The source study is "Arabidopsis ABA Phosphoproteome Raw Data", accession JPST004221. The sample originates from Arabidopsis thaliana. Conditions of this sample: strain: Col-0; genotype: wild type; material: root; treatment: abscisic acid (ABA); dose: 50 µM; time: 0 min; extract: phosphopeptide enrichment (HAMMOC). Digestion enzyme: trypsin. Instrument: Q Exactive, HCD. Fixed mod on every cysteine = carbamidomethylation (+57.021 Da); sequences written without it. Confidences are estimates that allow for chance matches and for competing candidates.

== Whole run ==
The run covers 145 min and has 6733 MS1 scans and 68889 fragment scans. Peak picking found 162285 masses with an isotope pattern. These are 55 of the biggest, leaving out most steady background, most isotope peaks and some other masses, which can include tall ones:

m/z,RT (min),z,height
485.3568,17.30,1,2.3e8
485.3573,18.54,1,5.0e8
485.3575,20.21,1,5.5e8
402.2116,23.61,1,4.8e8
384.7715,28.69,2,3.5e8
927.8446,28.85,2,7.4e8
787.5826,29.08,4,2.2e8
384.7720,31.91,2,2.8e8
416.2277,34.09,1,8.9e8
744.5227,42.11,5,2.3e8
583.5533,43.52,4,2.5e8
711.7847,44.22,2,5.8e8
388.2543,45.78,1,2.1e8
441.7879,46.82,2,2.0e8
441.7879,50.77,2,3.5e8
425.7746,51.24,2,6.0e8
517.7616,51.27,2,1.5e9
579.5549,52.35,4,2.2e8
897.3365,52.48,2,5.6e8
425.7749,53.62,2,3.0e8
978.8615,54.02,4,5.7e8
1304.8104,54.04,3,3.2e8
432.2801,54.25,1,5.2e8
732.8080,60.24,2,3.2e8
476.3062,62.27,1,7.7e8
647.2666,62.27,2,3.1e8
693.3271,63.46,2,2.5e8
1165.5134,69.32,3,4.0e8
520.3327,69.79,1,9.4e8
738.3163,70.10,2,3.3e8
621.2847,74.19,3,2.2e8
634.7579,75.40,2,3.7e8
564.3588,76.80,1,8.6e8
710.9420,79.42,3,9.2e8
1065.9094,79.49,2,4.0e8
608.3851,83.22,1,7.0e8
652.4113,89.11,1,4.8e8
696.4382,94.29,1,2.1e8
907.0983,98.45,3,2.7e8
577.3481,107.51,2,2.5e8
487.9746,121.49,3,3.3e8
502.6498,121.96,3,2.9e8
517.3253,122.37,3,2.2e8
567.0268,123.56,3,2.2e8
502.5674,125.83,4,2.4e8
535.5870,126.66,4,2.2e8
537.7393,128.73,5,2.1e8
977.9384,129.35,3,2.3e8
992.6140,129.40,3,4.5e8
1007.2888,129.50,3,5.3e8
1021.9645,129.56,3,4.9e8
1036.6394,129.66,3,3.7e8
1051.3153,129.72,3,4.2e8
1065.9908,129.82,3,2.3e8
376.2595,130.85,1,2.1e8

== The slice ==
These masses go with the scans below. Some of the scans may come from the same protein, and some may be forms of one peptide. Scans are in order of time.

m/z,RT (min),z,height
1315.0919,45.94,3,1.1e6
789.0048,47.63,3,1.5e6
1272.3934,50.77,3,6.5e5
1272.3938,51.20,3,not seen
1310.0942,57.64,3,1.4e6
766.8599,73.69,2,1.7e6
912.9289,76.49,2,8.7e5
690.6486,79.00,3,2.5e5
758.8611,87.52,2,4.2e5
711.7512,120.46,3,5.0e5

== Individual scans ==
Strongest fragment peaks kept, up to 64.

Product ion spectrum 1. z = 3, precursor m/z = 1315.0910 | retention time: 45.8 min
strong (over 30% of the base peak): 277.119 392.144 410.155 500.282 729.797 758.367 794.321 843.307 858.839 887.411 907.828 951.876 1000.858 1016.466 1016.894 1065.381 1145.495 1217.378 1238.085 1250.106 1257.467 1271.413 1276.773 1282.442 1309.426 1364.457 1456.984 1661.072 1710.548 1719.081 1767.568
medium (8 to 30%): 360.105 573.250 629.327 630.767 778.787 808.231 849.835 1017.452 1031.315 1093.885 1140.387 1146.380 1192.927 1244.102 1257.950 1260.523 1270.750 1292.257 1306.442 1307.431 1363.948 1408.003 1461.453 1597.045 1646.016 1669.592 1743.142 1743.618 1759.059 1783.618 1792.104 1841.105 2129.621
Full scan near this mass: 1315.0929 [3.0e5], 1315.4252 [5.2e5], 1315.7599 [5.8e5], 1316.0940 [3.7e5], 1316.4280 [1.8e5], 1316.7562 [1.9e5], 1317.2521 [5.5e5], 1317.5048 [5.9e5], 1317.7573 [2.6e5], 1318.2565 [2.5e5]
Possible sequences:
1) KKQDEEEEEDS(+79.97)EEEGEEGS(+79.97)EEDGEDM(+15.99)DEDFED	99%
Source protein: Peter Pan-like protein (PPAN, Q9ASU7)
Labelled peaks: 277.119: int FE, 360.105: int DED, 392.144: y3-H2O, 410.155: y3, 500.282: b4, 573.250: b9^2+, 629.327: b5, 630.767: b10^2+, 729.797: b12-H3PO4^2+, 758.367: b6, 778.787: b12^2+, 794.321: b13-H3PO4^2+, 843.307: b13^2+, 858.839: b14-H3PO4^2+, 887.411: b7, 907.828: b14^2+, 951.876: b16-H3PO4^2+, 1000.858: b16^2+, 1016.466: b8, 1031.315: y8, 1065.381: b17^2+, 1093.885: b18^2+, 1145.495: b9, 1192.927: b20-H3PO4^2+, 1217.378: y10, 1260.523: b10, 1282.442: precursor-H3PO4^3+, 1306.442: b21^2+, 1309.426: precursor-NH3^3+, 1363.948: b22^2+, 1364.457: b22^2+ 13C, 1408.003: b24-H3PO4^2+, 1456.984: b24^2+, 1461.453: y12, 1661.072: b28-H3PO4^2+, 1759.059: b29-NH3^2+, 1767.568: b29^2+, 1792.104: b30-H3PO4^2+, 1841.105: b30^2+, 2129.621: y18

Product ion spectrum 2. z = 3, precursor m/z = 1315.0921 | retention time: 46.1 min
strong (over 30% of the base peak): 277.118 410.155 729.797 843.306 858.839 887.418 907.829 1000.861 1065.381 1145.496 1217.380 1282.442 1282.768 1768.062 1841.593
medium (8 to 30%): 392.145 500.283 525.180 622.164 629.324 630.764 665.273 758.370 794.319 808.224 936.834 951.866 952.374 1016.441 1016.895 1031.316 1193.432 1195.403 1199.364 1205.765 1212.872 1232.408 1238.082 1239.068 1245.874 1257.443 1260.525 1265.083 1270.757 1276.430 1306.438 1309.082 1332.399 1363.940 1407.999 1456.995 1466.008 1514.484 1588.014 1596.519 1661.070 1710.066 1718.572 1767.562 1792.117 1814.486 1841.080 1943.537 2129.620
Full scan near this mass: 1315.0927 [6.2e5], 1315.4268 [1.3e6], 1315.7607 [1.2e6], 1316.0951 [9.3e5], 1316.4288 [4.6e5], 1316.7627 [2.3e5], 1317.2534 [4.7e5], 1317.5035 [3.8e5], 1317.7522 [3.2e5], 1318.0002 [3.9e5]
The same precursor as scan 1 and at about the same time. Recurring here: that scan's b22^2+, b24^2+, b29^2+, b30^2+, y3, y8, y10 and y18.
Possible sequences:
1) KKQDEEEEEDS(+79.97)EEEGEEGS(+79.97)EEDGEDM(+15.99)DEDFED	99%
Source protein: Peter Pan-like protein (PPAN, Q9ASU7)
Labelled peaks: 277.118: int FE, 392.145: y3-H2O, 410.155: y3, 500.283: b4, 525.180: y4, 629.324: b5, 630.764: b10^2+, 665.273: b11-H3PO4^2+, 729.797: b12-H3PO4^2+, 758.370: b6, 794.319: b13-H3PO4^2+, 843.306: b13^2+, 858.839: b14-H3PO4^2+, 887.418: b7, 907.829: b14^2+, 951.866: b16-H3PO4^2+, 952.374: b16-H3PO4^2+ 13C, 1000.861: b16^2+, 1016.441: b8, 1031.316: y8, 1065.381: b17^2+, 1145.496: b9, 1199.364: y10-H2O, 1217.380: y10, 1257.443: b21-H3PO4^2+, 1260.525: b10, 1282.442: precursor-H3PO4^3+, 1282.768: precursor-H3PO4^3+ 13C, 1306.438: b21^2+, 1309.082: precursor-H2O^3+, 1332.399: y11, 1363.940: b22^2+, 1407.999: b24-H3PO4^2+, 1456.995: b24^2+, 1514.484: b25^2+, 1588.014: b26^2+, 1596.519: b27-H3PO4^2+, 1661.070: b28-H3PO4^2+, 1710.066: b28^2+, 1718.572: b29-H3PO4^2+, 1767.562: b29^2+, 1768.062: b29^2+ 13C, 1792.117: b30-H3PO4^2+, 1814.486: y15, 1841.080: b30^2+, 1841.593: b30^2+ 13C, 1943.537: y16, 2129.620: y18

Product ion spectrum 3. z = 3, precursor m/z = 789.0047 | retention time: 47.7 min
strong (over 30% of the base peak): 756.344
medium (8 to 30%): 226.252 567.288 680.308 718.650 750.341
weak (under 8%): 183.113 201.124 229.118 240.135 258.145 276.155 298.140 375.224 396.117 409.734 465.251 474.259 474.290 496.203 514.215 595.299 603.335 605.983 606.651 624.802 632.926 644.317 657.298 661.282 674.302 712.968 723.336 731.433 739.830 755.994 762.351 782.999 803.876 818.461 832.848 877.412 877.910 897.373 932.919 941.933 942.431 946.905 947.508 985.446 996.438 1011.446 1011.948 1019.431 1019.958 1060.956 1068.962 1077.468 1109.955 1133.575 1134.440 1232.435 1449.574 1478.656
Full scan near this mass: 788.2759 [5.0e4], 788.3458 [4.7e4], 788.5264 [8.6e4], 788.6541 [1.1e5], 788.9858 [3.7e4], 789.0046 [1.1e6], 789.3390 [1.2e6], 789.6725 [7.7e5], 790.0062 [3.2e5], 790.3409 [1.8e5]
Possible sequences:
1) LDS(+79.97)SEFKDDDGEESKEVVEK	98%
Source protein: Uncharacterized protein (AN1_LOCUS10383, A0A654F1J3)
Labelled peaks: 201.124: a2, 229.118: b2, 258.145: y2-H2O, 276.155: y2, 298.140: b3-H3PO4, 375.224: y3, 396.117: b3, 409.734: y7^2+, 465.251: y8-H2O^2+, 474.259: y8^2+, 474.290: y4, 514.215: b5-H3PO4, 567.288: y10^2+, 603.335: y5, 624.802: y11^2+, 657.298: y17^3+, 661.282: b6-H3PO4, 712.968: y18^3+, 731.433: y6, 739.830: y13^2+, 756.344: precursor-H3PO4^3+, 782.999: precursor-H2O^3+, 803.876: y14^2+, 818.461: y7, 832.848: b15-H3PO4^2+, 877.412: y15^2+, 877.910: y15^2+ 13C, 897.373: b16-H3PO4^2+, 932.919: y16-H2O^2+, 941.933: y16^2+, 942.431: y16^2+ 13C, 946.905: b17-H3PO4^2+, 947.508: y8, 985.446: y17^2+, 996.438: b18-H3PO4^2+, 1019.431: b9-H3PO4, 1019.958: y18-H3PO4^2+, 1060.956: b19-H3PO4^2+, 1077.468: y19-H3PO4^2+, 1109.955: b19^2+, 1133.575: y10, 1232.435: b10, 1449.574: b13-H3PO4, 1478.656: y13

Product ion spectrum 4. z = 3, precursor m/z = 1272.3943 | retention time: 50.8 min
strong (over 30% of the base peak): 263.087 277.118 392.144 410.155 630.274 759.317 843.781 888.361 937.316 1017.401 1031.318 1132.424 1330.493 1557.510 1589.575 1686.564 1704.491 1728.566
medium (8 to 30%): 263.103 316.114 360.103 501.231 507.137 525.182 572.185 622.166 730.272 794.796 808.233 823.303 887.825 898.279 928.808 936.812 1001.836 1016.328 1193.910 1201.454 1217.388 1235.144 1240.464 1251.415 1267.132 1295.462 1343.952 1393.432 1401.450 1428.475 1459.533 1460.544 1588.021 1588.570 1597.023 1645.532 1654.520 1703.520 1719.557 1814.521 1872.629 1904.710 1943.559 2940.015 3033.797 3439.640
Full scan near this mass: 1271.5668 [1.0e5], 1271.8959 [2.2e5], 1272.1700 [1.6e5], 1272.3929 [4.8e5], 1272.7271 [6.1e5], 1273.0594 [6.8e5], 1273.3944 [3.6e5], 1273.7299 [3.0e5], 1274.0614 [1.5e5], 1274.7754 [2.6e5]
Compared with scan 1, this peptide measures about 128.09 Da lighter. Recurring here: that scan's y3, y8 and y10. Shifted by that mass: that scan's b5 to 501.231 (b4 here), b6 to 630.274 (b5 here), b7 to 759.317 (b6 here), b8 to 888.361 (b7 here), b9 to 1017.401 (b8 here).
Possible sequences:
1) KQDEEEEEDS(+79.97)EEEGEEGS(+79.97)EEDGEDM(+15.99)DEDFED	99%
Source protein: Peter Pan-like protein (PPAN, Q9ASU7)
Labelled peaks: 263.087: y2, 263.103: int DF, 277.118: int FE, 316.114: int EEG, 360.103: int DED, 392.144: y3-H2O, 410.155: y3, 501.231: b4, 507.137: int EDM(+15.99)D, 525.182: y4, 630.274: b5, 730.272: b12-H3PO4^2+, 759.317: b6, 794.796: b13-H3PO4^2+, 823.303: b14-H3PO4^2+, 843.781: b13^2+, 887.825: b15-H3PO4^2+, 888.361: b7, 898.279: y7-H2O, 936.812: b15^2+, 937.316: b15^2+ 13C, 1017.401: b8, 1031.318: y8, 1132.424: b9, 1201.454: b10-H3PO4, 1217.388: y10, 1330.493: b11-H3PO4, 1343.952: b23-H3PO4^2+, 1401.450: b24-H3PO4^2+, 1428.475: b11, 1459.533: b12-H3PO4, 1460.544: b12-H3PO4 13C, 1557.510: b12, 1588.570: b13-H3PO4, 1589.575: b13-H3PO4 13C, 1597.023: b27-H3PO4^2+, 1654.520: b28-H3PO4^2+, 1686.564: b13, 1703.520: b28^2+, 1814.521: y15, 1872.629: b15, 1943.559: y16

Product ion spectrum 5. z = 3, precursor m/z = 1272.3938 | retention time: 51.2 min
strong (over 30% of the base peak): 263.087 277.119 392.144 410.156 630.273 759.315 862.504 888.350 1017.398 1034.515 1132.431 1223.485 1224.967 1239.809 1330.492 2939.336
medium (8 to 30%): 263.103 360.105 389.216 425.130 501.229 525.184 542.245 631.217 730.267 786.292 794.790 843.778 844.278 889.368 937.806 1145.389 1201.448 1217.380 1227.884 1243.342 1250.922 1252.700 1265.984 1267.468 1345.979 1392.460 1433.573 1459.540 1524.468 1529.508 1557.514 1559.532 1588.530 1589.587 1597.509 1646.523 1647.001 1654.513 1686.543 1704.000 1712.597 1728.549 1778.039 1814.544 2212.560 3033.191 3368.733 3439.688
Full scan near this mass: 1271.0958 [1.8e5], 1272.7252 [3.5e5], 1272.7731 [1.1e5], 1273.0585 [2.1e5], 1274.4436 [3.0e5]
The same precursor as scan 4 and at about the same time. Shared peaks include that scan's b9, b12, b13, b13^2+, y2, y3, y4 and y10.
Possible sequences:
1) KQDEEEEEDS(+79.97)EEEGEEGS(+79.97)EEDGEDM(+15.99)DEDFED	99%
Source protein: Peter Pan-like protein (PPAN, Q9ASU7)
Labelled peaks: 263.087: y2, 360.105: int DED, 392.144: y3-H2O, 410.156: y3, 501.229: b4, 525.184: y4, 630.273: b5, 730.267: b12-H3PO4^2+, 759.315: b6, 794.790: b13-H3PO4^2+, 843.778: b13^2+, 844.278: b13^2+ 13C, 888.350: b7, 1017.398: b8, 1132.431: b9, 1201.448: b10-H3PO4, 1217.380: y10, 1250.922: b21-H3PO4^2+, 1330.492: b11-H3PO4, 1459.540: b12-H3PO4, 1529.508: a12, 1557.514: b12, 1654.513: b28-H3PO4^2+, 1686.543: b13

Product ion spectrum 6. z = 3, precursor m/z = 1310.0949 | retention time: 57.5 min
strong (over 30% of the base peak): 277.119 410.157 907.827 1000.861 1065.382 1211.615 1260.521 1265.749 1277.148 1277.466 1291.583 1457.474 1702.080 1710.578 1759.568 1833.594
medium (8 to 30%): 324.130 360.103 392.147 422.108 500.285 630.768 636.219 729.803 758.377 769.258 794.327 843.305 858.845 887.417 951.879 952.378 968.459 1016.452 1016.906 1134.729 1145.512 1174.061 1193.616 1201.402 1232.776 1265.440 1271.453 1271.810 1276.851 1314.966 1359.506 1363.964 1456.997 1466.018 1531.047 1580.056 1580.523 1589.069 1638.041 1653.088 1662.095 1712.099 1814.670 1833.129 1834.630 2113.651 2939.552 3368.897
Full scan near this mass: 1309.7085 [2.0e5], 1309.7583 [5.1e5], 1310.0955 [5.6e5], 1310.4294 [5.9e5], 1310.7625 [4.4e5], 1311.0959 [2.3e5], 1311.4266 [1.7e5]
Possible sequences:
1) KKQDEEEEEDS(+79.97)EEEGEEGS(+79.97)EEDGEDMDEDFED selected as M+1	99%
Source protein: Peter Pan-like protein (PPAN, Q9ASU7)
Labelled peaks: 277.119: int FE, 360.103: int DED, 392.147: y3-H2O, 410.157: y3, 500.285: b4, 630.768: b10^2+, 636.219: y5-H2O, 729.803: b12-H3PO4^2+, 758.377: b6, 769.258: y6, 794.327: b13-H3PO4^2+, 843.305: b13^2+, 858.845: b14-H3PO4^2+, 887.417: b7, 907.827: b14^2+, 951.879: b16-H3PO4^2+, 952.378: b16-H3PO4^2+ 13C, 1000.861: b16^2+, 1016.452: b8, 1065.382: b17^2+, 1145.512: b9, 1201.402: y10, 1260.521: b10, 1314.966: b22-H3PO4^2+, 1363.964: b22^2+, 1456.997: b24^2+, 1531.047: b26-H3PO4^2+, 1653.088: b28-H3PO4^2+, 1702.080: b28^2+, 1710.578: b29-H3PO4^2+, 1759.568: b29^2+, 1814.670: b14, 1833.129: b30^2+, 2113.651: y18

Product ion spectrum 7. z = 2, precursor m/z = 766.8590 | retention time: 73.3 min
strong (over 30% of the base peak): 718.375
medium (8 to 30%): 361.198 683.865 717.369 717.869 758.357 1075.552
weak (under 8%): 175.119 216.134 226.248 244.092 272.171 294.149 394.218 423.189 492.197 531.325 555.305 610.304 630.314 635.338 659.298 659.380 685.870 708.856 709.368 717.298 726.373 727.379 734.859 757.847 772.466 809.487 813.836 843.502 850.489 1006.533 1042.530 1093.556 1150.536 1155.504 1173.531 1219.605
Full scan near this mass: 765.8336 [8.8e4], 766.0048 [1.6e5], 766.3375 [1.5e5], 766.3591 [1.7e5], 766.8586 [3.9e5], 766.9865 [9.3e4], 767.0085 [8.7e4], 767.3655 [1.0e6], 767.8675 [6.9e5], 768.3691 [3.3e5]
Possible sequences:
1) KSPS(+79.97)FQELIEM(+15.99)K	90%
Source protein: TRF2/HOY1 PH-like domain-containing protein (C24_LOCUS8638, A0A5S9X0M7)
Labelled peaks: 216.134: b2, 294.149: y2, 423.189: y3, 610.304: y10-H3PO4^2+, 659.298: y10^2+, 717.869: precursor-H3PO4^2+, 734.859: precursor-CH4SO^2+, 757.847: precursor-H2O^2+, 758.357: precursor-NH3^2+, 1219.605: y10-H3PO4

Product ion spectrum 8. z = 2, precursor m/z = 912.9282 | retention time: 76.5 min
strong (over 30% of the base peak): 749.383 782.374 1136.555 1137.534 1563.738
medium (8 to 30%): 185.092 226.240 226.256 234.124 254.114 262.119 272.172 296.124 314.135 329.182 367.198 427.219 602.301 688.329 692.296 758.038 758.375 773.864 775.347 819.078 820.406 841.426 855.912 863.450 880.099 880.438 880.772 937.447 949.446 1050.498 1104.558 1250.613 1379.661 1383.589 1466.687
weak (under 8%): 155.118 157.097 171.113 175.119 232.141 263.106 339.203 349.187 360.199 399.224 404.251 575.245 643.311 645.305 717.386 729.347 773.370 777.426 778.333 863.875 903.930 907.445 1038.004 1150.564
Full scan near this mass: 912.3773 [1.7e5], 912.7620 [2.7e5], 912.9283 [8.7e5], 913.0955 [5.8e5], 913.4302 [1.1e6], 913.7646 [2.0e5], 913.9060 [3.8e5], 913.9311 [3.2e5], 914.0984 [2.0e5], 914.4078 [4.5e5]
Possible sequences:
1) NFPSEISTEAFNQQGR	99%
Source protein: At2g36290 (At2g36290, Q84VY8)
Labelled peaks: 157.097: int PS-CO, 175.119: y1, 185.092: int PS, 232.141: y2, 234.124: a2, 262.119: b2, 296.124: int PSE-H2O, 314.135: int PSE, 360.199: y3, 427.219: int PSEI, 575.245: b5, 602.301: y5, 688.329: b6, 773.370: y14-H2O^2+, 773.864: y14-NH3^2+, 782.374: y14^2+, 820.406: y7, 855.912: y15^2+, 903.930: precursor-H2O^2+, 949.446: y8, 1050.498: y9, 1137.534: y10, 1250.613: y11, 1379.661: y12, 1466.687: y13, 1563.738: y14

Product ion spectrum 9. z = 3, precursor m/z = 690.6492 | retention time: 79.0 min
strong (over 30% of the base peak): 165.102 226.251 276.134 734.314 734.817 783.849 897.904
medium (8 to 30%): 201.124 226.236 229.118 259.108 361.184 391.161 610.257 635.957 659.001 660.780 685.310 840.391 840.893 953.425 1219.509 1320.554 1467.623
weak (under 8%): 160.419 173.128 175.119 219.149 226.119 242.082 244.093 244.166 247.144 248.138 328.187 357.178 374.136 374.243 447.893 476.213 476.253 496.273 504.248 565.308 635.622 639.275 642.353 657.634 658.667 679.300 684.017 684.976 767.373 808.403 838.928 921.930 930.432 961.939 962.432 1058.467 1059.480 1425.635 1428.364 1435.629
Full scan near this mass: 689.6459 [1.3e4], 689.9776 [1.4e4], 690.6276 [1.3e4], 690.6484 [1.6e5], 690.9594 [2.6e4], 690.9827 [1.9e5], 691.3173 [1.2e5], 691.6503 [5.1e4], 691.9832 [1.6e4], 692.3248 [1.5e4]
Possible sequences:
1) FQDIVFTCEYKYDGER	99%
Source protein: DNA ligase 1 (LIG1, Q42572)
Labelled peaks: 175.119: y1, 201.124: int DI-CO, 219.149: int VF-CO, 229.118: int DI, 244.093: int QD, 247.144: int VF, 248.138: a2, 259.108: b2-NH3, 276.134: b2, 328.187: int DIV, 357.178: int QDI, 361.184: y3, 374.136: b3-NH3, 391.161: b3, 476.213: y4, 476.253: a4, 504.248: b4, 610.257: y9^2+, 639.275: y5, 660.780: y10^2+, 684.976: precursor-NH3^3+, 685.310: precursor-NH3^3+ 13C, 734.314: y11^2+, 734.817: y11^2+ 13C, 767.373: y6, 783.849: y12^2+, 840.391: y13^2+, 840.893: y13^2+ 13C, 897.904: y14^2+, 930.432: y7, 953.425: y15-NH3^2+, 961.939: y15^2+, 1059.480: y8, 1219.509: y9, 1320.554: y10, 1467.623: y11

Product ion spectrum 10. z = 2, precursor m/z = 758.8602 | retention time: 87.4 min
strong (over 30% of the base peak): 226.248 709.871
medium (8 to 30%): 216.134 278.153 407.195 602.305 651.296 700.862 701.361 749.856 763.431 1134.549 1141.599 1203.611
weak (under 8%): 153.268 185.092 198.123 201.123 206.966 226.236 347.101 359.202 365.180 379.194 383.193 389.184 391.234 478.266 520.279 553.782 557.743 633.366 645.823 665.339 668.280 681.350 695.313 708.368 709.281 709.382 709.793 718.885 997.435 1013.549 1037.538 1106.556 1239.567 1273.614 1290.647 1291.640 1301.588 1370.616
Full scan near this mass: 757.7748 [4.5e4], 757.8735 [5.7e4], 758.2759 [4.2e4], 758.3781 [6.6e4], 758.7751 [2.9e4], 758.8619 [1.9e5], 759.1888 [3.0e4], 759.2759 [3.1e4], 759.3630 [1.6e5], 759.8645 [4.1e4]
Relative to scan 7, the neutral mass is about 16.00 Da lighter. Recurring here: scan 7's b2. Shifted by that mass, divided by the ion's charge: that scan's y2 to 278.153, y3 to 407.195, y10^2+ to 651.296.
Possible sequences:
1) KSPS(+79.97)FQELIEMK	99%
Source protein: TRF2/HOY1 PH-like domain-containing protein (C24_LOCUS8638, A0A5S9X0M7)
Labelled peaks: 185.092: int SP, 198.123: b2-H2O, 216.134: b2, 278.153: y2, 389.184: y3-H2O, 407.195: y3, 520.279: y4, 553.782: y9-H3PO4^2+, 602.305: y10-H3PO4^2+, 633.366: y5, 645.823: y11-H3PO4^2+, 651.296: y10^2+, 709.871: precursor-H3PO4^2+, 749.856: precursor-H2O^2+, 997.435: b8, 1037.538: y8, 1106.556: y9-H3PO4, 1141.599: b10-H3PO4, 1203.611: y10-H3PO4, 1239.567: b10, 1290.647: y11-H3PO4, 1291.640: y11-H3PO4 13C, 1301.588: y10, 1370.616: b11

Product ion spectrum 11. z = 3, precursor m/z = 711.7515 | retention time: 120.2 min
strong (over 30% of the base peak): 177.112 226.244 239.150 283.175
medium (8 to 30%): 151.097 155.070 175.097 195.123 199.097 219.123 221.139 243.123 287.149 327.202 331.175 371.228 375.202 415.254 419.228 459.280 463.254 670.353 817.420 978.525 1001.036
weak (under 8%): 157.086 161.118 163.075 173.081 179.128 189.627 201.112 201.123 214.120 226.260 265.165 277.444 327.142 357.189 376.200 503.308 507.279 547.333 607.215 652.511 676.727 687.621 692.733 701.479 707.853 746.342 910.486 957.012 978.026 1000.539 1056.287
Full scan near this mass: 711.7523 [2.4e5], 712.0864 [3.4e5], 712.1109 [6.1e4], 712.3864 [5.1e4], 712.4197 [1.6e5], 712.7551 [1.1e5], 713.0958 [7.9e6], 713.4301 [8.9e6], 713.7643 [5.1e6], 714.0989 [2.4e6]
Possible sequences: not identified

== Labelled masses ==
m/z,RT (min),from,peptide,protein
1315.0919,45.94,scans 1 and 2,KKQDEEEEEDS(+79.97)EEEGEEGS(+79.97)EEDGEDM(+15.99)DEDFED,PPAN
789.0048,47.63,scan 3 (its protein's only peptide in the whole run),LDS(+79.97)SEFKDDDGEESKEVVEK,Uncharacterized protein (A0A654F1J3) (rests on one peptide)
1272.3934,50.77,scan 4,KQDEEEEEDS(+79.97)EEEGEEGS(+79.97)EEDGEDM(+15.99)DEDFED,PPAN
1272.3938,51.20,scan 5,KQDEEEEEDS(+79.97)EEEGEEGS(+79.97)EEDGEDM(+15.99)DEDFED,PPAN
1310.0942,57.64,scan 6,KKQDEEEEEDS(+79.97)EEEGEEGS(+79.97)EEDGEDMDEDFED selected as M+1,PPAN
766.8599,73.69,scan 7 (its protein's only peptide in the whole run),KSPS(+79.97)FQELIEM(+15.99)K,TRF2/HOY1 PH-like domain-containing protein (A0A5S9X0M7) (rests on one peptide)
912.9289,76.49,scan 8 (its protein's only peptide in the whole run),NFPSEISTEAFNQQGR,At2g36290 (Q84VY8) (rests on one peptide)
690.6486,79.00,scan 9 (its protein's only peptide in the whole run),FQDIVFTCEYKYDGER,LIG1 (rests on one peptide)
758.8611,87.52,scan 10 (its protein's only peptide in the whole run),KSPS(+79.97)FQELIEMK,TRF2/HOY1 PH-like domain-containing protein (A0A5S9X0M7) (rests on one peptide)
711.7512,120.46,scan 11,not assigned,-

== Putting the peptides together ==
- Scans 1, 2, 4, 5 and 6: 2 peptides of Peter Pan-like protein (PPAN, Q9ASU7). These scans cover residues 314-345 of its 345 residues.